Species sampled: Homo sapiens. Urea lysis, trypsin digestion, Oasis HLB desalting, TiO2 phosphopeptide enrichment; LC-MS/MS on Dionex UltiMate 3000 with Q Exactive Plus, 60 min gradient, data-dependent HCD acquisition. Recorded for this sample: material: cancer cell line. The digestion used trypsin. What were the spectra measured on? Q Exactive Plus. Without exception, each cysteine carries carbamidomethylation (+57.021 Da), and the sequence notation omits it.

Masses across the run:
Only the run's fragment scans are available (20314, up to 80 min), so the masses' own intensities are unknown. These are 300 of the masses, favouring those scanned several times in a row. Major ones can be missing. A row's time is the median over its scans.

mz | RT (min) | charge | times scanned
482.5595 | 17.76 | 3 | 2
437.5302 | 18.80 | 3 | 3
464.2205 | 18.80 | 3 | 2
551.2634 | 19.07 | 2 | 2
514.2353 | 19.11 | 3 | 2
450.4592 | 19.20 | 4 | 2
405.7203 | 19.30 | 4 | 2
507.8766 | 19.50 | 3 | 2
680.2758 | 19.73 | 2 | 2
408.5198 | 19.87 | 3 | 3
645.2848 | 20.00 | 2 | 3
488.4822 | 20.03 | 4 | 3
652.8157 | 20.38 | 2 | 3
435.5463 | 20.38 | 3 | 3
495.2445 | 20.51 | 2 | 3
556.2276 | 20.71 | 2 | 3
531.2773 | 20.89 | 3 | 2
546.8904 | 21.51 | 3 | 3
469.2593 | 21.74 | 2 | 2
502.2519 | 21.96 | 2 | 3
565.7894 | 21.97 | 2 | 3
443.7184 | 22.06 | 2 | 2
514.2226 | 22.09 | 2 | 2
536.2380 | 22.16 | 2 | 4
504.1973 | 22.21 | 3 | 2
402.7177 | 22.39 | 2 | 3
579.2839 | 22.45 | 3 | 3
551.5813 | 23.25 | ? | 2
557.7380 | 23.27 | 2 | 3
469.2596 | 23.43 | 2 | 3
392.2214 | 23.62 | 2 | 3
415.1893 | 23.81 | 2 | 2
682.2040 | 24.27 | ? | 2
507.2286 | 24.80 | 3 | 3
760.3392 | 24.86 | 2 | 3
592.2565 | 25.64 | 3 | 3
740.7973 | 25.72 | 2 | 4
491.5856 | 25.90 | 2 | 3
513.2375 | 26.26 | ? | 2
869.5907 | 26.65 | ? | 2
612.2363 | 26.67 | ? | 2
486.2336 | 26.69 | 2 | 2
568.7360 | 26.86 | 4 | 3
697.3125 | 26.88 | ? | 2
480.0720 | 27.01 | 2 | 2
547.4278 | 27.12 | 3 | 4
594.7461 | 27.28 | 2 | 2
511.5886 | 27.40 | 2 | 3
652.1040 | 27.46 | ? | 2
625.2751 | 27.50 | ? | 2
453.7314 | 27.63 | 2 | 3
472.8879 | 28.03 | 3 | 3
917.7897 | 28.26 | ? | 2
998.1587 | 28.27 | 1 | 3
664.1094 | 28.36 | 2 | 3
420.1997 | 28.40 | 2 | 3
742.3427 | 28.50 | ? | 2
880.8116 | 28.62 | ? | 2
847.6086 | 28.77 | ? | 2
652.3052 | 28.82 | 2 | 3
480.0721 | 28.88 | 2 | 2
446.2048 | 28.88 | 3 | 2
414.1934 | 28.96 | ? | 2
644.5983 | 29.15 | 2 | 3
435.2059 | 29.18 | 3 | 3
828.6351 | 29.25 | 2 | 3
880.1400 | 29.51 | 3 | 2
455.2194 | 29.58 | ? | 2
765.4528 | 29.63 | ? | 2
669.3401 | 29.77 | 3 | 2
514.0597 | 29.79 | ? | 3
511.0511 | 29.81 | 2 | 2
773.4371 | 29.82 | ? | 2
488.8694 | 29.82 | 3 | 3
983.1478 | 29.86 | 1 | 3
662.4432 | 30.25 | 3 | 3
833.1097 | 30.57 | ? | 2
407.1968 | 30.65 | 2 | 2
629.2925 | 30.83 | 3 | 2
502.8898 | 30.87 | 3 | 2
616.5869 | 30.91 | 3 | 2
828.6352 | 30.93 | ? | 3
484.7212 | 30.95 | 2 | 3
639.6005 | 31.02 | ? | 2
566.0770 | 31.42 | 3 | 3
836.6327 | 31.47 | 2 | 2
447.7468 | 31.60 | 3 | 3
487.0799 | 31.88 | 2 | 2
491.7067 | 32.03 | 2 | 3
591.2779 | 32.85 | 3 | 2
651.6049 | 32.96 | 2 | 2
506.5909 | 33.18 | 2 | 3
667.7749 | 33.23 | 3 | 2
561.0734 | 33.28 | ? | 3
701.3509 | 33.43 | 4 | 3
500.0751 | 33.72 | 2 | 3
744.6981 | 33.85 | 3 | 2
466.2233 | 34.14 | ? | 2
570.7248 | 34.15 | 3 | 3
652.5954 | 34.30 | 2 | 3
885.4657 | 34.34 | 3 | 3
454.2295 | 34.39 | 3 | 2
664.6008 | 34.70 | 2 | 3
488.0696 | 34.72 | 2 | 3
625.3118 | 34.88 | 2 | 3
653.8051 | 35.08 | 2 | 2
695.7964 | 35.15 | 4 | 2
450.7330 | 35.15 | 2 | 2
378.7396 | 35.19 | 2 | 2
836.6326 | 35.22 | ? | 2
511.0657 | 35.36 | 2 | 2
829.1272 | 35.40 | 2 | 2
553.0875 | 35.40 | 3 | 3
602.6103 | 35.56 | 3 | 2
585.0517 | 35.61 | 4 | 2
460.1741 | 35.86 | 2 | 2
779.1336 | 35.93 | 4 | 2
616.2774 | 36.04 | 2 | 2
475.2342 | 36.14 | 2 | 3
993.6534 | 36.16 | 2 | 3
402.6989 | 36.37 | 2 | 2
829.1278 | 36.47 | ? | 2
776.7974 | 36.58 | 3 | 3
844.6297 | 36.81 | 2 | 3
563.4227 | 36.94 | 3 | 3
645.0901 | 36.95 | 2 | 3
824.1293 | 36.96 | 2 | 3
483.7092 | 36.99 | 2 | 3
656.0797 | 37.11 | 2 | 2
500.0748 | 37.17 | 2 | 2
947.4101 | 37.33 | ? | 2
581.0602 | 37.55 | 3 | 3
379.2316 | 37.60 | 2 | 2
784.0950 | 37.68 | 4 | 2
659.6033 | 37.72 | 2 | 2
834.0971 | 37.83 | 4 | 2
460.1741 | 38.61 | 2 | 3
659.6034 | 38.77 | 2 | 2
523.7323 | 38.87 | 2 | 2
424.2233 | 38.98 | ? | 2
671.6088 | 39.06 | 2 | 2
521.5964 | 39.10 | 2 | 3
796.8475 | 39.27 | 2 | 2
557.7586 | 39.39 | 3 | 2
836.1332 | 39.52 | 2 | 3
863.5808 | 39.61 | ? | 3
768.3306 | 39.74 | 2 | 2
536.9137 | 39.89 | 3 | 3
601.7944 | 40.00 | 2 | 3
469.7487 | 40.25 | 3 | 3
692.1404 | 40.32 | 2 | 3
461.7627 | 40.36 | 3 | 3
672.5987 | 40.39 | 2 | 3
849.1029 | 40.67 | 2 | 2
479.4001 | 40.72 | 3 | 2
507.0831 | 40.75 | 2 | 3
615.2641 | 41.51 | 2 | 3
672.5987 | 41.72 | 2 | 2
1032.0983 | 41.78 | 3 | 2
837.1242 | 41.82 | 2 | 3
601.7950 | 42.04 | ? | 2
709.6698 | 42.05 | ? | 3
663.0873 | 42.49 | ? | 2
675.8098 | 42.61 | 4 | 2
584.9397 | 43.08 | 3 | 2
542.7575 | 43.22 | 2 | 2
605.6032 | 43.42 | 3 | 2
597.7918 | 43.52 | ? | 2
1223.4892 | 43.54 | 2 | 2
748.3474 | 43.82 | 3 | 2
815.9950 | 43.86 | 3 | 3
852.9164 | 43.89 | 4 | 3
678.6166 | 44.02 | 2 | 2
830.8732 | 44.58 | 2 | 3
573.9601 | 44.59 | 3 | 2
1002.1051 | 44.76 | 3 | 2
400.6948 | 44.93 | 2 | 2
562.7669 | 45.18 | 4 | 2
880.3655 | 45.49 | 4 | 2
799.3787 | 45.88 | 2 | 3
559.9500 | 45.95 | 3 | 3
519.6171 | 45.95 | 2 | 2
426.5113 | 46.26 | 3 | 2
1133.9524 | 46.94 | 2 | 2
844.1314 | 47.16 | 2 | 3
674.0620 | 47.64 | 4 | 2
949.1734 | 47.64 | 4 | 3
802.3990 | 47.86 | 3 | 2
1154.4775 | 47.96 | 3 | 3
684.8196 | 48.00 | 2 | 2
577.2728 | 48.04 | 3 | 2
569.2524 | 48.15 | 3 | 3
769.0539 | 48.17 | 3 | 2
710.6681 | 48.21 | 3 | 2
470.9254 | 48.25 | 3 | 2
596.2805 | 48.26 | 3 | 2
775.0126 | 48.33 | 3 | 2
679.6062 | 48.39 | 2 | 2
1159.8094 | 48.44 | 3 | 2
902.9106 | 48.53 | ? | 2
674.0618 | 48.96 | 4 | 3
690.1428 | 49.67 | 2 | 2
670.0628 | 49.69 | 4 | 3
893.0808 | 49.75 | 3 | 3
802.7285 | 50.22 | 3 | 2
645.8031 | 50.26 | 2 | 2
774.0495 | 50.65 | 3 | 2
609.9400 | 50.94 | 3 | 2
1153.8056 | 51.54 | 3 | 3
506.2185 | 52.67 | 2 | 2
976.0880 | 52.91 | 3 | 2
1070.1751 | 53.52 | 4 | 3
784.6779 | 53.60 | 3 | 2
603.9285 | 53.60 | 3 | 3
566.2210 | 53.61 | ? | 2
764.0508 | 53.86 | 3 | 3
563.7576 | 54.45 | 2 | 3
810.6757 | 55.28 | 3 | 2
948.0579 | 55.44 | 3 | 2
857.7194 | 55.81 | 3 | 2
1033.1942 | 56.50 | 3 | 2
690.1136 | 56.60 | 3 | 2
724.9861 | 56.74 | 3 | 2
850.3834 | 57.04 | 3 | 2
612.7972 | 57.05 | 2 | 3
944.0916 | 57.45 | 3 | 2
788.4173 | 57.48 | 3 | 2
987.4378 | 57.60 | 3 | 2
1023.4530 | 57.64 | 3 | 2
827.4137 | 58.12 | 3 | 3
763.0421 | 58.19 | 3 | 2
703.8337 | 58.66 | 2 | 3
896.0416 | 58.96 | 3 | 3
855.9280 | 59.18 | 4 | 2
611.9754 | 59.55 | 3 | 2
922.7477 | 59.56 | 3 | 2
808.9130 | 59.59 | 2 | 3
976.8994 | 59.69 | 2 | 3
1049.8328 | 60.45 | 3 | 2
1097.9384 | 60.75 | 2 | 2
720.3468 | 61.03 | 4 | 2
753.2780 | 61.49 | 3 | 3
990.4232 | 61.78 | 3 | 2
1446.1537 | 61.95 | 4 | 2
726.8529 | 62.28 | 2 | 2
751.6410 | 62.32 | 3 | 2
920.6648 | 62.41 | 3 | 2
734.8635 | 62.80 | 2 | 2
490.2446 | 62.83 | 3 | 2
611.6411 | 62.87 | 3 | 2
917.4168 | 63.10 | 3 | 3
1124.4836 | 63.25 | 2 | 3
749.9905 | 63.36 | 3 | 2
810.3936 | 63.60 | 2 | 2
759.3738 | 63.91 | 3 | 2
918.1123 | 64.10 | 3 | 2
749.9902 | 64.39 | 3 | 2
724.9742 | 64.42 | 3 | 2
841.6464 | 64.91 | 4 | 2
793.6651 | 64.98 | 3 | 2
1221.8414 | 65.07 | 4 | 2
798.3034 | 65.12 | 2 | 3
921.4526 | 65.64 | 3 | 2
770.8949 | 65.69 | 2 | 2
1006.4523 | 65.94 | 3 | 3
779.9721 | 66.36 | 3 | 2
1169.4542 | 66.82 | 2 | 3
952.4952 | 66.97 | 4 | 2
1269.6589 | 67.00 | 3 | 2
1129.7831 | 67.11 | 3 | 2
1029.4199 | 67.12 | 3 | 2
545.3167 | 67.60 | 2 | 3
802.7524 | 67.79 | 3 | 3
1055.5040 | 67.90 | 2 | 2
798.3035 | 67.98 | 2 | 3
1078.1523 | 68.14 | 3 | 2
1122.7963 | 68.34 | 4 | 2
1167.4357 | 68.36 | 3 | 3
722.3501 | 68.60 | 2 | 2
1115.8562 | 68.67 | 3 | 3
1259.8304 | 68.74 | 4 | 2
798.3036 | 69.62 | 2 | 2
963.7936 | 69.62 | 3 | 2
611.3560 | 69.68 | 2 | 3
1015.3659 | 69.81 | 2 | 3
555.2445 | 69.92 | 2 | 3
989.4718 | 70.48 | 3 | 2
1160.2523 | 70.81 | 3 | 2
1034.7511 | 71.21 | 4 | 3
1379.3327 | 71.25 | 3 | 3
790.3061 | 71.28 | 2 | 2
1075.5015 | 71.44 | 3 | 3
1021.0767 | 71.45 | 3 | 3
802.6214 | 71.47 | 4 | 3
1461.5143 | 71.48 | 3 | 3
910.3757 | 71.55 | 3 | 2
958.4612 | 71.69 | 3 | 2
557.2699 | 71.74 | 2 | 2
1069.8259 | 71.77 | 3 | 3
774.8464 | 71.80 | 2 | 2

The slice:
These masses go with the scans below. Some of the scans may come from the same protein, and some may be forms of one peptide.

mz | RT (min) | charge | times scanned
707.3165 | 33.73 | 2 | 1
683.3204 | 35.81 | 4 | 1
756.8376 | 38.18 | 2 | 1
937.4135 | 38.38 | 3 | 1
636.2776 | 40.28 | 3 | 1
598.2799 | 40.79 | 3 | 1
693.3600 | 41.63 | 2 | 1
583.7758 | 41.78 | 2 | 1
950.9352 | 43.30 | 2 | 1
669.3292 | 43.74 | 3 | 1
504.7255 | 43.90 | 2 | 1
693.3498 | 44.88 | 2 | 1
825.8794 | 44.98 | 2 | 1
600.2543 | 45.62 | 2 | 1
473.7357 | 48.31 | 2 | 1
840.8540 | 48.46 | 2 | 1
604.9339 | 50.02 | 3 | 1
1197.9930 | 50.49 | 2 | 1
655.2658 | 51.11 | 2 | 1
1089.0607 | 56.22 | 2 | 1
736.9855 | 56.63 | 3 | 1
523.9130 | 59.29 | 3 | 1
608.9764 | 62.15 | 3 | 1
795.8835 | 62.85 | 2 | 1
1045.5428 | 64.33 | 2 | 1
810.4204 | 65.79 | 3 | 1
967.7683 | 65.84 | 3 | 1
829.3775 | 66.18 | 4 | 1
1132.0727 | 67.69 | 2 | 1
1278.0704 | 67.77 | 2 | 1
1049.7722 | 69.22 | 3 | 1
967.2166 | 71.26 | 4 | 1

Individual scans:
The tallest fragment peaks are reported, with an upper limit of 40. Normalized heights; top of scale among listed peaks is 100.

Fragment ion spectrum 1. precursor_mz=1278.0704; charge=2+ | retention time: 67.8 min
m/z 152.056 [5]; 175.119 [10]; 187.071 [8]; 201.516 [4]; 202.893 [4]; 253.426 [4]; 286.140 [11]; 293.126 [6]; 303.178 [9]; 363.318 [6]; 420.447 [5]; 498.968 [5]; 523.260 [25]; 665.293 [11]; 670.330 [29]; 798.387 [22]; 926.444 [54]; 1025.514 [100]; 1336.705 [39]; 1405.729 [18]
Top candidate: DAVFDGSSCIS(ph)PTIVQQFGYQR
How sure: highly likely, 95%
Source protein: RAF proto-oncogene serine/threonine-protein kinase (RAF1, P04049)
Peaks accounted for:
ion	m/z
y1	175.119
b2	187.071
b3	286.140
y2	303.178
y4	523.260
y5	670.330
y6	798.387
y7	926.444
y8	1025.514
y11	1336.705
y12-H3PO4	1405.729

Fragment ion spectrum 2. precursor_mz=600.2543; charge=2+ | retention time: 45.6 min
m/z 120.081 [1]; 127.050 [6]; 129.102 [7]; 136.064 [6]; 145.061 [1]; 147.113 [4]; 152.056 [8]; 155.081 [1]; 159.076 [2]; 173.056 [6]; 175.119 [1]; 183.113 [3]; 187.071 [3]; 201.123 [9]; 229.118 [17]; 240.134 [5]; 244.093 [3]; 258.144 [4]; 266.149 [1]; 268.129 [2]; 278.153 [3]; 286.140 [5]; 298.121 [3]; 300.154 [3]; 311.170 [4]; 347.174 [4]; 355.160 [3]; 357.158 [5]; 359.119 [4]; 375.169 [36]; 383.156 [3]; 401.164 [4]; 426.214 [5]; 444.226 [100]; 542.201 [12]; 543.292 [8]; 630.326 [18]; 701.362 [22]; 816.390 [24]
Top candidate: GDLDASVPS(ph)MK
How sure: almost certain, 99%
Source protein: Neuroblast differentiation-associated protein AHNAK (AHNAK, Q09666)
Peaks accounted for:
ion	m/z
y1-H2O	129.102
a2	145.061
y1	147.113
AS internal	159.076
b2	173.056
DA internal	187.071
DL-CO internal	201.123
DL internal	229.118
a3	258.144
b3-H2O	268.129
y2	278.153
b3	286.140
LDA internal	300.154
y3-H3PO4	347.174
b4-H2O	383.156
b4	401.164
y4-H3PO4	444.226
y4	542.201
y5-H3PO4	543.292
y6-H3PO4	630.326
y7-H3PO4	701.362
y8-H3PO4	816.390

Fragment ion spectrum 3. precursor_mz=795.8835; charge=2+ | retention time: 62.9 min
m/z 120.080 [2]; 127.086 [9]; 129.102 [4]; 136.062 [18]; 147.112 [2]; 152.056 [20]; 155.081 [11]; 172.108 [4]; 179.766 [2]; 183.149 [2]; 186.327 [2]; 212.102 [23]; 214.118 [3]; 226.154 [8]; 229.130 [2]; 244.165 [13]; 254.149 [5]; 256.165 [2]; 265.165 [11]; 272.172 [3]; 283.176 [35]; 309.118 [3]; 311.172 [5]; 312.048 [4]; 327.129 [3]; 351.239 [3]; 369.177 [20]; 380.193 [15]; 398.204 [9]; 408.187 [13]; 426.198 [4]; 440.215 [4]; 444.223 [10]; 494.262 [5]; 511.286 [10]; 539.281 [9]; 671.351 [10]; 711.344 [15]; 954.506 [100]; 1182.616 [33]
Top candidate: GPGVDLPSVNLS(ph)MPK
How sure: almost certain, 98%
Source protein: Neuroblast differentiation-associated protein AHNAK (AHNAK, Q09666)
Peaks accounted for:
ion	m/z
a2	127.086
y1-H2O	129.102
y1	147.112
b2	155.081
b3	212.102
VN internal	214.118
y2-H2O	226.154
y2	244.165
PGV internal	254.149
a4	283.176
b4	311.172
PGVD internal	369.177
a5	398.204
b5-H2O	408.187
b5	426.198
y4-H3PO4	444.223
a6	511.286
b6	539.281
y6-H3PO4	671.351
y9-H3PO4	954.506
y11-H3PO4	1182.616

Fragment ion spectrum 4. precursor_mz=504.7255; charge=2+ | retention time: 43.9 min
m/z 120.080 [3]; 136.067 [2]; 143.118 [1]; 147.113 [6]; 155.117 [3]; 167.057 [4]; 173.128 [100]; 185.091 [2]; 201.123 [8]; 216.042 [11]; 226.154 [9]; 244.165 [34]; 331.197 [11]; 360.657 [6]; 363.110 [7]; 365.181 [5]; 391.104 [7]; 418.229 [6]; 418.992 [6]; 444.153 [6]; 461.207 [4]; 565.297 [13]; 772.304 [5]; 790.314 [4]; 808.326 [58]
Top candidate: SIY(ph)FSSPK
How sure: almost certain, 99%
Source protein: DNA-3-methyladenine glycosylase (MPG, P29372)
Peaks accounted for:
ion	m/z
imm(F)	120.080
y1	147.113
a2	173.128
SP internal	185.091
b2	201.123
imm(Y(ph))	216.042
y2-H2O	226.154
y2	244.165
y3	331.197
Y(ph)F-CO internal	363.110
Y(ph)F internal	391.104
y4	418.229
b3	444.153
y7++	461.207
y5	565.297
y6-H2O	790.314
y6	808.326

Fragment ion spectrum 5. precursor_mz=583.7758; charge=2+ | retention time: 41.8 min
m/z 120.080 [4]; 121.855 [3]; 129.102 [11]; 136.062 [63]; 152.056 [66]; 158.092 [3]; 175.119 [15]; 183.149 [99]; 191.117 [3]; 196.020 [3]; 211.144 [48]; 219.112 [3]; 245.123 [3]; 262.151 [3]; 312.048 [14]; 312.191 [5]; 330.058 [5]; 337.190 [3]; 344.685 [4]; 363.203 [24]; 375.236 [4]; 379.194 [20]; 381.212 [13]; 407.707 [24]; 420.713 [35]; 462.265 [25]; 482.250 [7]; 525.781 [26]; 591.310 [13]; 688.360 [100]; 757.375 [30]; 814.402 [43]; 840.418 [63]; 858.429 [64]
Top candidate: PLTS(ph)PESLSR
How sure: almost certain, 99%
Source protein: Large proline-rich protein BAG6 (BAG6, P46379)
Peaks accounted for:
ion	m/z
y1-NH3	158.092
y1	175.119
a2	183.149
b2	211.144
y2-NH3	245.123
y2	262.151
b3	312.191
y6++	344.685
y3	375.236
y7-H3PO4++	379.194
b4-H3PO4	381.212
y4	462.265
y5	591.310
y6	688.360
y7-H3PO4	757.375
y8-H3PO4	858.429

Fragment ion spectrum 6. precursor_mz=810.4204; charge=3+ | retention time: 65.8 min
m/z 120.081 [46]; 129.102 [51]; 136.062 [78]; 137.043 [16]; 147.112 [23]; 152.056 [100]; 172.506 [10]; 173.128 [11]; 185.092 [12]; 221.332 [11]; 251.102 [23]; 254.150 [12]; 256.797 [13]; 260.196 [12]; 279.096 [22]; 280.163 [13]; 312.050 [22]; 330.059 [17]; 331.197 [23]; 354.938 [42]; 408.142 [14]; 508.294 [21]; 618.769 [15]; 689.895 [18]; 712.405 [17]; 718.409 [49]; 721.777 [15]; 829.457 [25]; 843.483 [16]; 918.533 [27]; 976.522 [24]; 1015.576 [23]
Top candidate: KPAFNLSAFGTLS(ph)PSLGNSSILK
How sure: more likely than not, 70%
Could also be: KPAFNLSAFGT(ph)LSPSLGNSSILK (less likely, 20%)
Source protein: Nuclear pore complex protein Nup153 (NUP153, P49790)
Fragments explained for the leading candidate:
ion	m/z
imm(F)	120.081
y1-H2O	129.102
y1	147.112
y2	260.196
b3-NH3	280.163
y6++	331.197
y10++	508.294
y7	718.409
b8	829.457
b9	976.522
y10	1015.576

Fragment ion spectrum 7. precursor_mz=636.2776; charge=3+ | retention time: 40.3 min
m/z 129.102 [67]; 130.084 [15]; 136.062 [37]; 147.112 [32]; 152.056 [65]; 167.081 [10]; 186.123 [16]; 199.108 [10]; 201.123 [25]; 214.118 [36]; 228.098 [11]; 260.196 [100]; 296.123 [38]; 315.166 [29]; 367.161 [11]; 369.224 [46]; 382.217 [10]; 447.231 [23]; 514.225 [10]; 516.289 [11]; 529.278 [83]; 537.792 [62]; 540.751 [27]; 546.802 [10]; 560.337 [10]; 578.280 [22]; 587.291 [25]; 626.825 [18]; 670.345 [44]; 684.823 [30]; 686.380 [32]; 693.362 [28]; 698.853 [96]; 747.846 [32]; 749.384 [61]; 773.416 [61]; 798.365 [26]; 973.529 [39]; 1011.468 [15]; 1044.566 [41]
Top candidate: GGVTGS(ph)PEASISGS(ph)KGDLK
How sure: more likely than not, 80%
Could also be: GGVTGS(ph)PEASIS(ph)GSKGDLK (less likely, 20%)
Source protein: Neuroblast differentiation-associated protein AHNAK (AHNAK, Q09666)
Fragments explained for the leading candidate:
ion	m/z
y1-H2O	129.102
y1-NH3	130.084
y1	147.112
a3	186.123
b3	214.118
y2	260.196
b4	315.166
y5	560.337
y13++	684.823
y7-H3PO4	686.380
y15-H3PO4++	747.846
y8-H3PO4	773.416
y16-H3PO4++	798.365
y10-H3PO4	973.529
y11-H3PO4	1044.566

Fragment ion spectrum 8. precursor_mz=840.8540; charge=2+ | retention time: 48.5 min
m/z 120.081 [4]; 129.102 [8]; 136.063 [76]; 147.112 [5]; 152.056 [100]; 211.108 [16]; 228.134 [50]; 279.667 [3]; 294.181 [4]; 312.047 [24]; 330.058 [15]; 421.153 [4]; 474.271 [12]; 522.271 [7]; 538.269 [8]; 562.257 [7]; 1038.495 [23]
Top candidate: VQM(ox)TS(ph)PSSTGSPMFK
How sure: more likely than not, 80%
Could also be: VQM(ox)T(ph)SPSSTGSPMFK (less likely, 10%)
Source protein: Nuclear pore complex protein Nup153 (NUP153, P49790)
Fragments explained for the leading candidate:
ion	m/z
imm(F)	120.081
y1-H2O	129.102
y1	147.112
b2-NH3	211.108
b2	228.134
y2	294.181
y4	522.271
y10	1038.495

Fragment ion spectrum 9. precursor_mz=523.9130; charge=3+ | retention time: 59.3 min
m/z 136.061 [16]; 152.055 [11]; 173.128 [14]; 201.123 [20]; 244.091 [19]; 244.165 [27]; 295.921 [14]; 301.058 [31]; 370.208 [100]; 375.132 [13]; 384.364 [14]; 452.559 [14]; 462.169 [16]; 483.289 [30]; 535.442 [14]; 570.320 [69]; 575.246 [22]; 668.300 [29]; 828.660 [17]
Top candidate: ISMQDVDLSLGS(ph)PK
How sure: highly likely, 90%
Source protein: Neuroblast differentiation-associated protein AHNAK (AHNAK, Q09666)
Peaks accounted for:
ion	m/z
a2	173.128
b2	201.123
QD internal	244.091
y2	244.165
y4-H3PO4	370.208
MQD internal	375.132
SMQD internal	462.169
y5-H3PO4	483.289
y6-H3PO4	570.320
b5	575.246
y6	668.300

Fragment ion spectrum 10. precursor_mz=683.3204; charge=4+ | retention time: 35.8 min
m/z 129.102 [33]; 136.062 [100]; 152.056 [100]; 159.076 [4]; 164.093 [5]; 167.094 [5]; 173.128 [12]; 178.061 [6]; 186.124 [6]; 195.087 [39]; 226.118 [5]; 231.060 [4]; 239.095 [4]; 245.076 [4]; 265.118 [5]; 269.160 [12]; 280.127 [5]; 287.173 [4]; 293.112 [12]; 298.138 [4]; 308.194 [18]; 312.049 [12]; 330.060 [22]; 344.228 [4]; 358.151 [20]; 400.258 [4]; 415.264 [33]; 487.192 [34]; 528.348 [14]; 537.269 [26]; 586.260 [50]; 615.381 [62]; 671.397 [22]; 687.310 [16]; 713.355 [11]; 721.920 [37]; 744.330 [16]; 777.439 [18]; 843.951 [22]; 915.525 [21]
Top candidate: GHYEVTGSDDETGKLQGSGVSLAS(ph)KK
How sure: almost certain, 98%
Source protein: Neuroblast differentiation-associated protein AHNAK (AHNAK, Q09666)
Peaks accounted for:
ion	m/z
y1-H2O	129.102
TG internal	159.076
a2	167.094
GK internal	186.124
b2	195.087
DD internal	231.060
DE internal	245.076
YE-CO internal	265.118
TGK-H2O internal	269.160
TGK internal	287.173
YE internal	293.112
y6-H3PO4++	308.194
y3-H3PO4	344.228
b3	358.151
y4-H3PO4	415.264
b4	487.192
y5-H3PO4	528.348
b5	586.260
y6-H3PO4	615.381
y14-H3PO4++	671.397
b6	687.310
y6	713.355
y15-H3PO4++	721.920
b7	744.330
y17-H3PO4++	843.951
y10-H3PO4	915.525

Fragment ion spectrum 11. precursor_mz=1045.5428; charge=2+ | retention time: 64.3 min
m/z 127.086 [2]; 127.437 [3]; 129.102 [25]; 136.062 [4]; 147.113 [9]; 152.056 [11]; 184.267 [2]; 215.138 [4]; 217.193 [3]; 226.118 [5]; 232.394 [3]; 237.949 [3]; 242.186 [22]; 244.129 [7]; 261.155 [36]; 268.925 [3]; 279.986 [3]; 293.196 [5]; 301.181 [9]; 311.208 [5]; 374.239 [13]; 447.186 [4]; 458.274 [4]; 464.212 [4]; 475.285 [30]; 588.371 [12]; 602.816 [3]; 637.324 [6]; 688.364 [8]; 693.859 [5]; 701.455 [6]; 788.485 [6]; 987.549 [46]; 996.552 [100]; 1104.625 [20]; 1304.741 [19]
Top candidate: KLS(ph)FTESLTSGASLLTLNK
How sure: highly likely, 90%
Could also be: KLSFT(ph)ESLTSGASLLTLNK (less likely, 5%)
Source protein: Nuclear factor NF-kappa-B p105 subunit (NFKB1, P19838)
Fragments explained for the leading candidate:
ion	m/z
y1-H2O	129.102
y1	147.113
LT internal	215.138
b2	242.186
y2-NH3	244.129
y2	261.155
b3-H3PO4	311.208
y3	374.239
b4-H3PO4	458.274
y4	475.285
y5	588.371
b12-H3PO4++	602.816
b6-H3PO4	688.364
y6	701.455
y7	788.485
precursor-H3PO4++	996.552
y11	1104.625
y13	1304.741

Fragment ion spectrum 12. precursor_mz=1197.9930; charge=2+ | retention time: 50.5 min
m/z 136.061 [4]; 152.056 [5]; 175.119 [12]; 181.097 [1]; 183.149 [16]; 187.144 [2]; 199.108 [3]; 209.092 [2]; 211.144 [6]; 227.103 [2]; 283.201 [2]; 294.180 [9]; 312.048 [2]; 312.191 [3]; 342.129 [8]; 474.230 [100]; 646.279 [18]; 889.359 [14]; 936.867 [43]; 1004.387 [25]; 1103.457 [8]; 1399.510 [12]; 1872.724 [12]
Top candidate: LTPLPEDNS(ph)MNVDQDGDPSDR
How sure: highly likely, 90%
Source protein: DNA-dependent protein kinase catalytic subunit (PRKDC, P78527)
Peaks accounted for:
ion	m/z
y1	175.119
TP-H2O internal	181.097
PL-CO internal	183.149
a2	187.144
TP internal	199.108
PE-H2O internal	209.092
PL internal	211.144
PE internal	227.103
b3-H2O	294.180
b3	312.191
PED internal	342.129
y4	474.230
y6	646.279
y8	889.359
y17-H3PO4++	936.867
y9	1004.387
y10	1103.457
y17-H3PO4	1872.724

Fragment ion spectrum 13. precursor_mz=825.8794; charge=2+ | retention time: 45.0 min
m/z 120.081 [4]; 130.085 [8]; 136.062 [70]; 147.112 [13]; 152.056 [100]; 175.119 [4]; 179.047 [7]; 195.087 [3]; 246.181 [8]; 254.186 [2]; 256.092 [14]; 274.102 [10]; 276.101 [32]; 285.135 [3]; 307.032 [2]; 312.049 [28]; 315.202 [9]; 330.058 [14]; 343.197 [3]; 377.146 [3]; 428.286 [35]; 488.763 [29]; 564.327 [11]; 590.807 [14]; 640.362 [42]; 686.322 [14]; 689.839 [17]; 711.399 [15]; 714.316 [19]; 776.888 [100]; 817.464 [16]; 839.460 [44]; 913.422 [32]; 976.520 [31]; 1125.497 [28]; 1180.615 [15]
Top candidate: GSEVGFHGAAPDIS(ph)VK
How sure: almost certain, 99%
Source protein: Neuroblast differentiation-associated protein AHNAK (AHNAK, Q09666)
Peaks accounted for:
ion	m/z
imm(F)	120.081
y1-NH3	130.085
y1	147.112
HG internal	195.087
y2	246.181
b3-H2O	256.092
b3	274.102
FH internal	285.135
y3-H3PO4	315.202
y4-H3PO4	428.286
y10-H3PO4++	488.763
y12-H3PO4++	590.807
y6-H3PO4	640.362
a7	686.322
y7-H3PO4	711.399
b7	714.316
precursor-H3PO4++	776.888
y9-H3PO4	839.460
b10	913.422
y10-H3PO4	976.520
b12	1125.497
y12-H3PO4	1180.615

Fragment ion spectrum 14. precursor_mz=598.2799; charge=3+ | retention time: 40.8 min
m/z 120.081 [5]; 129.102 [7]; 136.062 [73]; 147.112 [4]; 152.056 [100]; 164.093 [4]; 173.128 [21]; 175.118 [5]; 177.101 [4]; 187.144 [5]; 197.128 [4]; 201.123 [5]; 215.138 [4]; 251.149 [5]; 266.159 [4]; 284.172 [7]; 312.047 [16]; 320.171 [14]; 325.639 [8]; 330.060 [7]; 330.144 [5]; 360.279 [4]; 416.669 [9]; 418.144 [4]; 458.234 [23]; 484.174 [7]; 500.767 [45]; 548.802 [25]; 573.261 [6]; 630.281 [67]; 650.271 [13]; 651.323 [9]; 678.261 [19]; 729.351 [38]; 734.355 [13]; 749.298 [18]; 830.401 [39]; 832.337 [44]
Top candidate: HLS(ph)PYATLTVGDSSHK
How sure: highly likely, 95%
Source protein: Extended synaptotagmin-1 (ESYT1, Q9BSJ8)
Peaks accounted for:
ion	m/z
y1-H2O	129.102
y1	147.112
TV-CO internal	173.128
y3-H2O++	177.101
TL-CO internal	187.144
TL-H2O internal	197.128
TV internal	201.123
TL internal	215.138
b2	251.149
y2-H2O	266.159
y2	284.172
b3-H3PO4	320.171
b7-H2O++	416.669
b3	418.144
y4	458.234
y5	573.261
y6	630.281
a5	650.271
b6-H3PO4	651.323
b5	678.261
y7	729.351
b6	749.298
y8	830.401
b7-H2O	832.337

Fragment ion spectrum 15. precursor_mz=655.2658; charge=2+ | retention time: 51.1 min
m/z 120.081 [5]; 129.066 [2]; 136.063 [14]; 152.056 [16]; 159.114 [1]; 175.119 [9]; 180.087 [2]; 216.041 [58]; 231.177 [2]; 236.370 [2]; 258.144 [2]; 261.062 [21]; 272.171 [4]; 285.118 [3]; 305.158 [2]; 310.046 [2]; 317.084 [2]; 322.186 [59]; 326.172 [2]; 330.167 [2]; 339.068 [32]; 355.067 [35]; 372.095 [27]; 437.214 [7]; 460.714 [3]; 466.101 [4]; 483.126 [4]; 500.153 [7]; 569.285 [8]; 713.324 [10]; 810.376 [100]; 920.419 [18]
Top candidate: Y(ph)QQPFEDFR
How sure: almost certain, 99%
Source protein: 1-phosphatidylinositol 4,5-bisphosphate phosphodiesterase gamma-1 (PLCG1, P19174)
Peaks accounted for:
ion	m/z
imm(F)	120.081
y1	175.119
a1	216.041
y2-NH3	305.158
y2	322.186
b2-NH3	355.067
b2	372.095
y3	437.214
y7-H2O++	460.714
b3-NH3	483.126
b3	500.153
y5	713.324
y6	810.376
y7-H2O	920.419

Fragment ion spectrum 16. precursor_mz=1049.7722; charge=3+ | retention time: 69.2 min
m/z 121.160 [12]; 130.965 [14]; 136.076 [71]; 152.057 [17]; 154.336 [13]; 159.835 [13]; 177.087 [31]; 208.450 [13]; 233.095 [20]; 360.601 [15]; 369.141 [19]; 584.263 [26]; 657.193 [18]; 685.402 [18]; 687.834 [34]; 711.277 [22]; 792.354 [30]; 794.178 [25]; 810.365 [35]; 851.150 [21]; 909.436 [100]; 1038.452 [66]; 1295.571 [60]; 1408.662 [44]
Top candidate: DIDHETVVEEQIIGENS(ph)PPDYSEYMTG
How sure: about even, 45%
Could also be: DIDHETVVEEQIIGENSPPDYS(ph)EYMTG (less likely, 5%); something else (about even, 50%)
Source protein: Transcriptional repressor protein YY1 (YY1, P25490), if the peptide is right
Fragments explained for the leading candidate:
ion	m/z
imm(Y)	136.076
y2	177.087
MT internal	233.095
b10++	584.263
b7-H2O	792.354
b7	810.365
b8	909.436
b11	1295.571
b12	1408.662

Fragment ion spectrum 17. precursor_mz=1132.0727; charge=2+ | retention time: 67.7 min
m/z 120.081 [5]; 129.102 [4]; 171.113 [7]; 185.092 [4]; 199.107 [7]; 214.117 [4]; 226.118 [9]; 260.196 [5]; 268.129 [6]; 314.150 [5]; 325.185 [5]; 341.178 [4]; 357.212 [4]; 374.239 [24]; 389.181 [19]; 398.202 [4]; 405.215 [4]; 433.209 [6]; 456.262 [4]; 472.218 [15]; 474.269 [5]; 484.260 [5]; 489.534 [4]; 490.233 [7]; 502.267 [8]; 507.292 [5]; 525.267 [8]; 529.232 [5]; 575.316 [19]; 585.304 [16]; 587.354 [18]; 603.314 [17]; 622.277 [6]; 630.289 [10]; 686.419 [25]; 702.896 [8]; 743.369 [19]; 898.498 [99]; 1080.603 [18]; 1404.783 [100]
Top candidate: TPSFGISAPQVS(ph)IPDVNVNLK
How sure: almost certain, 99%
Source protein: Neuroblast differentiation-associated protein AHNAK (AHNAK, Q09666)
Peaks accounted for:
ion	m/z
imm(F)	120.081
y1-H2O	129.102
a2	171.113
PS internal	185.092
b2	199.107
VN internal	214.117
PQ internal	226.118
y2	260.196
b3-H2O	268.129
PQV internal	325.185
y3-NH3	357.212
y3	374.239
PSFG internal	389.181
a4	405.215
b4	433.209
b5-H2O	472.218
b5	490.233
PSFGI internal	502.267
PDVNV internal	525.267
a6	575.316
b6-H2O	585.304
y5	587.354
b6	603.314
y6	686.419
y13-H3PO4++	702.896
b8-H2O	743.369
y8	898.498
y10-H3PO4	1080.603
y13-H3PO4	1404.783

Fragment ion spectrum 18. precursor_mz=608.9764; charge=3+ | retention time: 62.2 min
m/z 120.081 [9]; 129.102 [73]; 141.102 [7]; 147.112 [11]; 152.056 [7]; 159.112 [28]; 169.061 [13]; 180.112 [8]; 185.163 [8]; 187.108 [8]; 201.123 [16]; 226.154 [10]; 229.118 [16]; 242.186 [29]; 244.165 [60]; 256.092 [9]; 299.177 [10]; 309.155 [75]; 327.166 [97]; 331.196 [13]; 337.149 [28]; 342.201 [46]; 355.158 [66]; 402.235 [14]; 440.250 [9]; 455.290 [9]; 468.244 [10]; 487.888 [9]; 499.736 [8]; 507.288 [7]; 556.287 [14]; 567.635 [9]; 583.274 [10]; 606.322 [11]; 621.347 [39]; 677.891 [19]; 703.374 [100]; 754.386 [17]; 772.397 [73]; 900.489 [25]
Top candidate: EGSVLDILKS(ph)PGFASPK
How sure: almost certain, 99%
Source protein: Nuclear pore complex protein Nup153 (NUP153, P49790)
Peaks accounted for:
ion	m/z
imm(F)	120.081
y1-H2O	129.102
y1	147.112
SV-CO internal	159.112
b2-H2O	169.061
SV internal	187.108
LD-CO internal	201.123
y2-H2O	226.154
LD internal	229.118
LK internal	242.186
y2	244.165
b3-H2O	256.092
y3	331.196
LDI internal	342.201
b4-H2O	355.158
y4	402.235
b5-H2O	468.244
y9++	499.736
y10-H3PO4++	507.288
b6-H2O	583.274
y6	606.322
y12-H3PO4++	621.347
y13-H3PO4++	677.891
y7	703.374
y8-H3PO4	772.397
y9-H3PO4	900.489

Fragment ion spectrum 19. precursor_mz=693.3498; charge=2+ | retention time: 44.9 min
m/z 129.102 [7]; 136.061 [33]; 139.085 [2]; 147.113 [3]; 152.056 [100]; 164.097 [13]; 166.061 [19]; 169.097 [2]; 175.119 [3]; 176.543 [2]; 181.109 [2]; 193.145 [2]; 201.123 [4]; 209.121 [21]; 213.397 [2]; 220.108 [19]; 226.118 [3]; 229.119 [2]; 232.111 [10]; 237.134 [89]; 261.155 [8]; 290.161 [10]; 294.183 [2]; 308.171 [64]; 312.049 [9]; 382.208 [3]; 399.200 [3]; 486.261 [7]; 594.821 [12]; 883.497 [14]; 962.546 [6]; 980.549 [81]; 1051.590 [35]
Top candidate: VHAPGLNLS(ph)GVGGK
How sure: almost certain, 99%
Source protein: Neuroblast differentiation-associated protein AHNAK (AHNAK, Q09666)
Peaks accounted for:
ion	m/z
y1-H2O	129.102
y1	147.113
AP internal	169.097
APG internal	226.118
b2	237.134
y3	261.155
b3-H2O	290.161
b3	308.171
PGLN internal	382.208
y6-H3PO4	486.261
y13-H3PO4++	594.821
y10-H3PO4	883.497
y11-H3PO4	980.549
y12-H3PO4	1051.590

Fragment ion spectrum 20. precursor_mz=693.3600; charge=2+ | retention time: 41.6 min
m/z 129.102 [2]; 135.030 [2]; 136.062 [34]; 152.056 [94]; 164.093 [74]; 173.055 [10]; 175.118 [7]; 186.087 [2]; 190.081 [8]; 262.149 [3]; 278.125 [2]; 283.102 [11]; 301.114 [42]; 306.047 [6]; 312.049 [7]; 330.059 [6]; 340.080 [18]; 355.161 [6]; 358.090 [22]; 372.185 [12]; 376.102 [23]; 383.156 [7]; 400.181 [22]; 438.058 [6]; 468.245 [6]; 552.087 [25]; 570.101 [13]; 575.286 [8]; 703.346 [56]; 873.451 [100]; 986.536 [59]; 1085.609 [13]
Top candidate: unknown

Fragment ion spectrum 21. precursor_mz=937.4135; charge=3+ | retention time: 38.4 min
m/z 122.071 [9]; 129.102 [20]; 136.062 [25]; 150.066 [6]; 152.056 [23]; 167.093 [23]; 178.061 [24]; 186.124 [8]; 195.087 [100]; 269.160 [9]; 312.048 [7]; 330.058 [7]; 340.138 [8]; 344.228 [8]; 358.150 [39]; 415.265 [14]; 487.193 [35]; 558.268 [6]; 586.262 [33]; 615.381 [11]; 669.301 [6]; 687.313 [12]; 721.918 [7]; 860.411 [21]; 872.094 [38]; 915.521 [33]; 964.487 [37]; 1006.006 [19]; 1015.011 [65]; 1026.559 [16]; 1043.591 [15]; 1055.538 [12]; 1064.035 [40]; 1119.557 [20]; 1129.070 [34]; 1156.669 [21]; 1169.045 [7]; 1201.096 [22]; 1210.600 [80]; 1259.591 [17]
Relative to scan 10, this peptide measures about 79.97 Da heavier. Shared peaks include scan 10's b2, b3, b4, b5 and b6.
Top candidate: GHYEVTGS(ph)DDETGKLQGSGVSLAS(ph)KK
How sure: more likely than not, 65%
Could also be: GHYEVTGS(ph)DDETGKLQGSGVS(ph)LASKK (less likely, 10%); GHYEVT(ph)GSDDETGKLQGSGVSLAS(ph)KK (less likely, 5%); something else (less likely, 20%)
Source protein: Neuroblast differentiation-associated protein AHNAK (AHNAK, Q09666), if the peptide is right
Fragments explained for the leading candidate:
ion	m/z
y1-H2O	129.102
a2	167.093
GK internal	186.124
b2	195.087
b3-H2O	340.138
y3-H3PO4	344.228
b3	358.150
y4-H3PO4	415.265
b4	487.193
a5	558.268
b5	586.262
y6-H3PO4	615.381
b6-H2O	669.301
b6	687.313
y15-H3PO4++	721.918
y10-H3PO4	915.521
y11-H3PO4	1043.591
y12-H3PO4	1156.669
y24-H3PO4++	1259.591

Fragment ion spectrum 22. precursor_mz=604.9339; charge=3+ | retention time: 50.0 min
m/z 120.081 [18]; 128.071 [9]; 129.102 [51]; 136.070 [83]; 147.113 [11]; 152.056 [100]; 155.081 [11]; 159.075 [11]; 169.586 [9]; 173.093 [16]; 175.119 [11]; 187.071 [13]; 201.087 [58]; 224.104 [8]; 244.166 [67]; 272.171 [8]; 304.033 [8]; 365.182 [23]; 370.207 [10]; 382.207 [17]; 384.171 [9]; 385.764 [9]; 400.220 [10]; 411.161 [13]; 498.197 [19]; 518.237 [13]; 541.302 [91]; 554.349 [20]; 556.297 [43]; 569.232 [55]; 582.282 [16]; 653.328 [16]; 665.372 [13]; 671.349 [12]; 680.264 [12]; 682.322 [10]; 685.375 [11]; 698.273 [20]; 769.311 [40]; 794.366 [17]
Top candidate: ASLGSLEGEAEAEASS(ph)PK
How sure: highly likely, 85%
Could also be: something else (less likely, 15%)
Source protein: Neuroblast differentiation-associated protein AHNAK (AHNAK, Q09666)
Peaks accounted for:
ion	m/z
y1-H2O	129.102
y1	147.113
b2	159.075
y2	244.166
y4-H3PO4	400.220
y3	411.161
y4	498.197
y5	569.232
y6-H2O	680.264
y6	698.273
y7	769.311

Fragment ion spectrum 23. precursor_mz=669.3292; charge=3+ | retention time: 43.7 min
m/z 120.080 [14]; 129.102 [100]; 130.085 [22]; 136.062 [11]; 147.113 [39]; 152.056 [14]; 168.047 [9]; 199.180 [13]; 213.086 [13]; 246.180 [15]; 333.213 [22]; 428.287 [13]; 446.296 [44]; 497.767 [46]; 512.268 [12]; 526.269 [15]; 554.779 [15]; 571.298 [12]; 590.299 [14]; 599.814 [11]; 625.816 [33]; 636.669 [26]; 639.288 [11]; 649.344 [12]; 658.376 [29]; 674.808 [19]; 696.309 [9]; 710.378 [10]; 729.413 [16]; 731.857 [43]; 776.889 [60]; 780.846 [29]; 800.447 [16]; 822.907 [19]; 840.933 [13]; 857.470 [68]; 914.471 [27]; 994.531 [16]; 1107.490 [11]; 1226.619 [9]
Top candidate: GGLKGS(ph)EVGFHGAAPDISVK
How sure: almost certain, 99%
Source protein: Neuroblast differentiation-associated protein AHNAK (AHNAK, Q09666)
Peaks accounted for:
ion	m/z
imm(F)	120.080
y1-H2O	129.102
y1-NH3	130.085
y1	147.113
PD internal	213.086
y2	246.180
y3	333.213
y4-H2O	428.287
y4	446.296
y10++	497.767
PDISV internal	512.268
b11-H3PO4++	526.269
b12-H3PO4++	554.779
y11++	571.298
b13-H3PO4++	590.299
y12++	599.814
b14-H3PO4++	625.816
precursor-H3PO4+++	636.669
b13++	639.288
y13++	649.344
y6	658.376
b14++	674.808
b8-H3PO4	710.378
y7	729.413
b16-H3PO4++	731.857
y16-H3PO4++	776.889
b16++	780.846
y8	800.447
y17-H3PO4++	840.933
y9	857.470
b10-H3PO4	914.471
y10	994.531

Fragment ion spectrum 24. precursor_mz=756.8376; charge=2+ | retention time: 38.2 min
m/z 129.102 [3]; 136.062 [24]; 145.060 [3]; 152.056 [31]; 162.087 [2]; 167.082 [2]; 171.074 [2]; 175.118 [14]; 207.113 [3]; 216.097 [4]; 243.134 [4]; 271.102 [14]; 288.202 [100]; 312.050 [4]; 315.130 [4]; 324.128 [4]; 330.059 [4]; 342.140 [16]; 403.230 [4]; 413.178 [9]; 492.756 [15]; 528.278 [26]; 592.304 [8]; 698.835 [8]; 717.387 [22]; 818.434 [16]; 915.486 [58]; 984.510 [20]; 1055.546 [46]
Top candidate: SGSGAAS(ph)PTGSAVDIR
How sure: almost certain, 99%
Source protein: Neuroblast differentiation-associated protein AHNAK (AHNAK, Q09666)
Peaks accounted for:
ion	m/z
b2	145.060
y1	175.118
SGA internal	216.097
b4-H2O	271.102
y2	288.202
b5-H2O	342.140
y3	403.230
b6-H2O	413.178
y10-H3PO4++	492.756
y11-H3PO4++	528.278
y13-H3PO4++	592.304
y7	717.387
y8	818.434
y9	915.486
y10-H3PO4	984.510
y11-H3PO4	1055.546

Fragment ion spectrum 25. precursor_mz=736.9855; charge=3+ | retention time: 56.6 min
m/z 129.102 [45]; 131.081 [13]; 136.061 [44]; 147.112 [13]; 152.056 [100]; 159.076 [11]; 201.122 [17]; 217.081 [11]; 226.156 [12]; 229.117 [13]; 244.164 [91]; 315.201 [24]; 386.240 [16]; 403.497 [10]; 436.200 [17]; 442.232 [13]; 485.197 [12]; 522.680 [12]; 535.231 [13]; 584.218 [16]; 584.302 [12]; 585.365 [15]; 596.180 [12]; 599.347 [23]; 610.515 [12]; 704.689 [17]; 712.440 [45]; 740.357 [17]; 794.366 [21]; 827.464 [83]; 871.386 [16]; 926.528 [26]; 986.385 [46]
Top candidate: TGTCRIS(ph)MS(ph)EVDLNVAAPK
How sure: about even, 40%
Could also be: TGT(ph)CRIS(ph)MSEVDLNVAAPK (less likely, 30%); TGT(ph)CRISMS(ph)EVDLNVAAPK (less likely, 20%)
Source protein: Neuroblast differentiation-associated protein AHNAK (AHNAK, Q09666)
Fragments explained for the leading candidate:
ion	m/z
y1-H2O	129.102
a2	131.081
y1	147.112
b2	159.076
EV-CO internal	201.122
y2-H2O	226.156
EV internal	229.117
y2	244.164
y3	315.201
y4	386.240
VDLN internal	442.232
y6	599.347
y7	712.440
y8	827.464
y9	926.528

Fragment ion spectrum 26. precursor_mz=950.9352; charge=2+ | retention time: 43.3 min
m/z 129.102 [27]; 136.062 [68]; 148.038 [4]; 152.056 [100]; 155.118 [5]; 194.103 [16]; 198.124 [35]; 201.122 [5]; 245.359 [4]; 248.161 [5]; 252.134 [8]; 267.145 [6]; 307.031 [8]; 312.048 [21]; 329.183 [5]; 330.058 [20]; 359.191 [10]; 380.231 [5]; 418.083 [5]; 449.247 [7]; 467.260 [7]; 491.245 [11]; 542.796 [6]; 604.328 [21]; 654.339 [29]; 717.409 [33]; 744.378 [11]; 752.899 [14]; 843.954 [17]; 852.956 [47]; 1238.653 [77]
Top candidate: ISS(ph)KS(ph)PGHMVILDQTK
How sure: more likely than not, 80%
Could also be: IS(ph)SKS(ph)PGHMVILDQTK (less likely, 20%)
Source protein: SAFB-like transcription modulator (SLTM, Q9NWH9)
Fragments explained for the leading candidate:
ion	m/z
y1-H2O	129.102
b2	201.122
y2	248.161
y3-NH3	359.191
y4	491.245
y9++	542.796
y5	604.328
y12-H3PO4++	654.339
y6	717.409
y11	1238.653

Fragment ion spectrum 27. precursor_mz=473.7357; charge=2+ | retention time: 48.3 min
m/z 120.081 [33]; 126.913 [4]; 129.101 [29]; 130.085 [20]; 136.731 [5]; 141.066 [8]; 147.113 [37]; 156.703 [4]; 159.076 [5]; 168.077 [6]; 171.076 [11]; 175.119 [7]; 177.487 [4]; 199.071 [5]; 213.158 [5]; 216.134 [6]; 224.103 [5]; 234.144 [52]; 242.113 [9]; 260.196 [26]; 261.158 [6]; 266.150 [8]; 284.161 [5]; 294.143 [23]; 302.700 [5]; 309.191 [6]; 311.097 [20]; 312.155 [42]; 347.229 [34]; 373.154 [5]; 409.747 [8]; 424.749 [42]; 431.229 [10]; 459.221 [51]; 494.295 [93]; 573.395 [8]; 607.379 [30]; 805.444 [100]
Top candidate: AS(ph)TIFLSK
How sure: more likely than not, 75%
Could also be: AST(ph)IFLSK (less likely, 25%)
Source protein: Cyclin-Y (CCNY, Q8ND76) (or a close relative)
Fragments explained for the leading candidate:
ion	m/z
imm(F)	120.081
y1-H2O	129.101
y1-NH3	130.085
b2-H3PO4	141.066
y1	147.113
y2-H2O	216.134
y2	234.144
b3-H3PO4	242.113
IF internal	261.158
y3	347.229
precursor-H3PO4++	424.749
y4	494.295
y5	607.379

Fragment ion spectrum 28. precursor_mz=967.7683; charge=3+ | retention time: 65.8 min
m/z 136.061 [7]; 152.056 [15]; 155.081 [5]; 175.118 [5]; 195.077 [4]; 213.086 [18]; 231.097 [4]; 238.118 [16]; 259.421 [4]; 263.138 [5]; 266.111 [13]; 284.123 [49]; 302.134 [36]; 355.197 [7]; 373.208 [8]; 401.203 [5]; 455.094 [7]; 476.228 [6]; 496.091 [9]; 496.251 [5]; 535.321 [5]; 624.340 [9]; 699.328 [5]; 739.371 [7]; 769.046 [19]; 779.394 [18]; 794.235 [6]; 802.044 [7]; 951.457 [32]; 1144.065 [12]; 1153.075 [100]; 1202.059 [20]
Top candidate: ETAVPGPLGIEDIS(ph)PNLS(ph)PDDKSFSR
How sure: highly likely, 90%
Source protein: TP53-binding protein 1 (TP53BP1, Q12888)
Peaks accounted for:
ion	m/z
PG internal	155.081
y1	175.118
b2-H2O	213.086
b2	231.097
b3-H2O	284.123
b3	302.134
a4	373.208
b4	401.203
y8++	476.228
y4	496.251
PGPLGI internal	535.321
y5	624.340
y6	739.371
y8	951.457
y22-H3PO4++	1202.059

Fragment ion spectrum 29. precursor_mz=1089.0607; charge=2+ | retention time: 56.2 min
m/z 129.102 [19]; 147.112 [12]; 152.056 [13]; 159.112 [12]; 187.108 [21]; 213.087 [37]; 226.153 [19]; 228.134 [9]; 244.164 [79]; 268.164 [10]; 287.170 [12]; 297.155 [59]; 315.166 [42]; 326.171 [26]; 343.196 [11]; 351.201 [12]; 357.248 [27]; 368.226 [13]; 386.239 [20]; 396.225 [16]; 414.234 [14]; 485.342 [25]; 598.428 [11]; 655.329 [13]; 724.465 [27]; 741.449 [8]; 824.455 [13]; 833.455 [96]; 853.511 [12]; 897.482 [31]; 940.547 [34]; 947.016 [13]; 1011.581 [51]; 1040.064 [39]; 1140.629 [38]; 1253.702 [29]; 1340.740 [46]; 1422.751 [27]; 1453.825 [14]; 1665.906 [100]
Top candidate: VSVGAPDLSLEASEGS(ph)IKLPK
How sure: highly likely, 90%
Could also be: VSVGAPDLSLEAS(ph)EGSIKLPK (less likely, 5%)
Source protein: Neuroblast differentiation-associated protein AHNAK (AHNAK, Q09666)
Fragments explained for the leading candidate:
ion	m/z
y1-H2O	129.102
y1	147.112
a2	159.112
b2	187.108
PD internal	213.087
y2-H2O	226.153
VGA internal	228.134
y2	244.164
b3-H2O	268.164
SVGA internal	315.166
PDL internal	326.171
b4	343.196
y3	357.248
a5	386.239
b5-H2O	396.225
b5	414.234
y4	485.342
y5	598.428
PDLSLE internal	655.329
y7-H3PO4	724.465
y16-H3PO4++	833.455
y8-H3PO4	853.511
y18-H3PO4++	897.482
y9-H3PO4	940.547
y19-H3PO4++	947.016
y10-H3PO4	1011.581
precursor-H3PO4++	1040.064
y11-H3PO4	1140.629
y12-H3PO4	1253.702
y13-H3PO4	1340.740
y14-H3PO4	1453.825
y16-H3PO4	1665.906

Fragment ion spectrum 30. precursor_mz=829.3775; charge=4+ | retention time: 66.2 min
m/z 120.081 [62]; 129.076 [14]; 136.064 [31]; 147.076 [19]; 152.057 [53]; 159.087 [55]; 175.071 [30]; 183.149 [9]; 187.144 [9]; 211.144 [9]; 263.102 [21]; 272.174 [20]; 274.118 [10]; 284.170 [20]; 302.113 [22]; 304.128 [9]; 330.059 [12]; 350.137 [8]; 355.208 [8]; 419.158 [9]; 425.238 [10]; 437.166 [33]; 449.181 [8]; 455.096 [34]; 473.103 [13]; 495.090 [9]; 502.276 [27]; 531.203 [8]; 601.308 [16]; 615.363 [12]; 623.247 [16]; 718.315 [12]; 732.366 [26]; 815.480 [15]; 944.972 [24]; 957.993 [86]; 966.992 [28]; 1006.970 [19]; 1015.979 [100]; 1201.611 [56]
Top candidate: SSFDWLTGSSTDPLVDHTS(ph)PSSDSLLFAHK
How sure: more likely than not, 80%
Could also be: SSFDWLTGSSTDPLVDHT(ph)SPSSDSLLFAHK (less likely, 10%)
Source protein: DNA-dependent protein kinase catalytic subunit (PRKDC, P78527)
Fragments explained for the leading candidate:
ion	m/z
imm(F)	120.081
a2	147.076
b2	175.071
PL-CO internal	183.149
PL internal	211.144
FD internal	263.102
DW-CO internal	274.118
y2	284.170
DW internal	302.113
b3-H2O	304.128
SFD internal	350.137
y3	355.208
b4-H2O	419.158
DPLV internal	425.238
b4	437.166
FDW internal	449.181
y4	502.276
y11++	601.308
y5	615.363
b5	623.247
b6-H2O	718.315
y7	815.480
y18-H3PO4++	966.992
y18-H2O++	1006.970
y18++	1015.979
y11	1201.611

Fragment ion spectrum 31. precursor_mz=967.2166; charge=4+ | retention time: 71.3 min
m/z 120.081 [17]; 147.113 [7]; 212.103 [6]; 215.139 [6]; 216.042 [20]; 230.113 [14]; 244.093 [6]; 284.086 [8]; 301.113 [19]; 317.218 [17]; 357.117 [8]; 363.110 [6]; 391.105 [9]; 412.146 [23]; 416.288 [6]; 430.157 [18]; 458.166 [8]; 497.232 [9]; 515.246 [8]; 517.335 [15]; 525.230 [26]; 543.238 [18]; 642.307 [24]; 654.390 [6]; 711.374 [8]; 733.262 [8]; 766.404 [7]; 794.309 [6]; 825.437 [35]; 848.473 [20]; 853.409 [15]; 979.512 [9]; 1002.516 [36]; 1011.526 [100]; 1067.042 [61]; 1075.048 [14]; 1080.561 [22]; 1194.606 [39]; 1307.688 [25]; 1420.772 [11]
Top candidate: EGDQIVGATIY(ph)FDNLQSGEVTQLLNTMGHHTVGLK
How sure: less likely, 35%
Could also be: EGDQIVGATIYFDNLQS(ph)GEVTQLLNTMGHHTVGLK (less likely, 30%); EGDQIVGAT(ph)IYFDNLQSGEVTQLLNTMGHHTVGLK (less likely, 25%)
Source protein: Neuroblast differentiation-associated protein AHNAK (AHNAK, Q09666)
Fragments explained for the leading candidate:
ion	m/z
imm(F)	120.081
y1	147.113
TQ-H2O internal	212.103
TI internal	215.139
imm(Y(ph))	216.042
TQ internal	230.113
DQ internal	244.093
b3-H2O	284.086
GDQ internal	301.113
y3	317.218
Y(ph)F-CO internal	363.110
Y(ph)F internal	391.105
b4-H2O	412.146
y4	416.288
b4	430.157
TIY(ph) internal	458.166
a5	515.246
y5	517.335
b5-H2O	525.230
b5	543.238
b6	642.307
y6	654.390
y14-NH3++	766.404
y15++	825.437
y8	848.473
b9-H2O	853.409
y9	979.512
y19-H2O++	1002.516
y19++	1011.526
y20-NH3++	1067.042
y10	1080.561
y11	1194.606
y12	1307.688
y13	1420.772

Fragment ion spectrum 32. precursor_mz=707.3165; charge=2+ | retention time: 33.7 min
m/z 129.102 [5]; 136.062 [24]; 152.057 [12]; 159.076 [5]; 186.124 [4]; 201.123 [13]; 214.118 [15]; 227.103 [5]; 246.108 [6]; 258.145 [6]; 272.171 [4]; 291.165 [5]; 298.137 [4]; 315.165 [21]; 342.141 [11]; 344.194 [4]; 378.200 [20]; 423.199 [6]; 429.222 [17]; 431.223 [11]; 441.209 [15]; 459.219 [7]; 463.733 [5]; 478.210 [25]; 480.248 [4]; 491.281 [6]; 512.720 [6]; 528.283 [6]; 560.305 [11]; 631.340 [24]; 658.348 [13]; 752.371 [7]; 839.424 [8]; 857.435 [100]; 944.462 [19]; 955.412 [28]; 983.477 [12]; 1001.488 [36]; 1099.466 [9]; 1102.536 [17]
Top candidate: GGVTGSPEAS(ph)ISGSK
How sure: almost certain, 99%
Source protein: Neuroblast differentiation-associated protein AHNAK (AHNAK, Q09666)
Peaks accounted for:
ion	m/z
y1-H2O	129.102
TG internal	159.076
a3	186.124
VT internal	201.123
b3	214.118
PE internal	227.103
TGS internal	246.108
GVT internal	258.145
y3	291.165
PEA internal	298.137
b4	315.165
y4	378.200
y9-H3PO4++	429.222
a6	431.223
b6-H2O	441.209
b6	459.219
y9++	478.210
y5	491.281
y10-H2O++	512.720
y6-H3PO4	560.305
y7-H3PO4	631.340
y9-H3PO4	857.435
y10-H3PO4	944.462
y9	955.412
y11-H3PO4	1001.488
y11	1099.466
y12-H3PO4	1102.536

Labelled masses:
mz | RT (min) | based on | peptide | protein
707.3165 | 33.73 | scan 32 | GGVTGSPEAS(ph)ISGSK | AHNAK
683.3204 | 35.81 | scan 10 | GHYEVTGSDDETGKLQGSGVSLAS(ph)KK | AHNAK
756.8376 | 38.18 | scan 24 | SGSGAAS(ph)PTGSAVDIR | AHNAK
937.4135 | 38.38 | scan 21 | GHYEVTGS(ph)DDETGKLQGSGVSLAS(ph)KK (uncertain) | AHNAK, if the peptide is right
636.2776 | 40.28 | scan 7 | GGVTGS(ph)PEASISGS(ph)KGDLK (site uncertain) | AHNAK
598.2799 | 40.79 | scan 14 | HLS(ph)PYATLTVGDSSHK | ESYT1
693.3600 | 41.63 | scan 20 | unknown | -
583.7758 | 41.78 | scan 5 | PLTS(ph)PESLSR | BAG6
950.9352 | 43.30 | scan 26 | ISS(ph)KS(ph)PGHMVILDQTK (site uncertain) | SLTM
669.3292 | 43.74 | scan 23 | GGLKGS(ph)EVGFHGAAPDISVK | AHNAK
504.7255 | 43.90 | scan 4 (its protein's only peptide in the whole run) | SIY(ph)FSSPK | MPG (rests on one peptide)
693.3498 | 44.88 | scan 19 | VHAPGLNLS(ph)GVGGK | AHNAK
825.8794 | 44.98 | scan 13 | GSEVGFHGAAPDIS(ph)VK | AHNAK
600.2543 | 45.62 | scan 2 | GDLDASVPS(ph)MK | AHNAK
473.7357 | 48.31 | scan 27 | AS(ph)TIFLSK (site uncertain) | CCNY (or a close relative)
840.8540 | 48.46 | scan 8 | VQM(ox)TS(ph)PSSTGSPMFK (site uncertain) | NUP153
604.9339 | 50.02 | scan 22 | ASLGSLEGEAEAEASS(ph)PK | AHNAK
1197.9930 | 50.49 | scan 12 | LTPLPEDNS(ph)MNVDQDGDPSDR | PRKDC
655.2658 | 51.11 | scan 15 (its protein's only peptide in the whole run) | Y(ph)QQPFEDFR | PLCG1 (rests on one peptide)
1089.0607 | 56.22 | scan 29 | VSVGAPDLSLEASEGS(ph)IKLPK (site uncertain) | AHNAK
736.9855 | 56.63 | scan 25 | TGTCRIS(ph)MS(ph)EVDLNVAAPK (site uncertain) | AHNAK
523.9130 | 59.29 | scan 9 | ISMQDVDLSLGS(ph)PK | AHNAK
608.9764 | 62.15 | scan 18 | EGSVLDILKS(ph)PGFASPK | NUP153
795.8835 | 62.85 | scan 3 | GPGVDLPSVNLS(ph)MPK | AHNAK
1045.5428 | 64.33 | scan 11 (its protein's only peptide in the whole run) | KLS(ph)FTESLTSGASLLTLNK (site uncertain) | NFKB1 (rests on one peptide)
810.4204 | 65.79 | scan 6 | KPAFNLSAFGTLS(ph)PSLGNSSILK (site uncertain) | NUP153
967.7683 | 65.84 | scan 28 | ETAVPGPLGIEDIS(ph)PNLS(ph)PDDKSFSR | TP53BP1
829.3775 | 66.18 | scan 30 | SSFDWLTGSSTDPLVDHTS(ph)PSSDSLLFAHK (site uncertain) | PRKDC
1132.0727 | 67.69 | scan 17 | TPSFGISAPQVS(ph)IPDVNVNLK | AHNAK
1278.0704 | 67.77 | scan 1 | DAVFDGSSCIS(ph)PTIVQQFGYQR | RAF1
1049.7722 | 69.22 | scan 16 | DIDHETVVEEQIIGENS(ph)PPDYSEYMTG (only a guess) | YY1, if the peptide is right
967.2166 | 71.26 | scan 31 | EGDQIVGATIY(ph)FDNLQSGEVTQLLNTMGHHTVGLK (site uncertain) | AHNAK

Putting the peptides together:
- Scans 2, 3, 7, 9, 10, 13, 17, 19, 22, 23, 24, 25, 29, 31 and 32: 15 peptides of Neuroblast differentiation-associated protein AHNAK (AHNAK, Q09666). These scans cover residues 51-85, 210-225, 500-513, 564-582, 5184-5204, 5282-5296, 5313-5337, 5385-5405, 5525-5544, 5726-5744, 5748-5765 and 5834-5859 of its 5890 residues. Scan 21 may belong here too.
- Scans 6, 8 and 18: 3 peptides of Nuclear pore complex protein Nup153 (NUP153, P49790). These scans cover residues 228-250, 512-526 and 605-621 of its 1475 residues.
- Scans 12 and 30: 2 peptides of DNA-dependent protein kinase catalytic subunit (PRKDC, P78527). These scans cover residues 2654-2683 and 3197-3217 of its 4128 residues.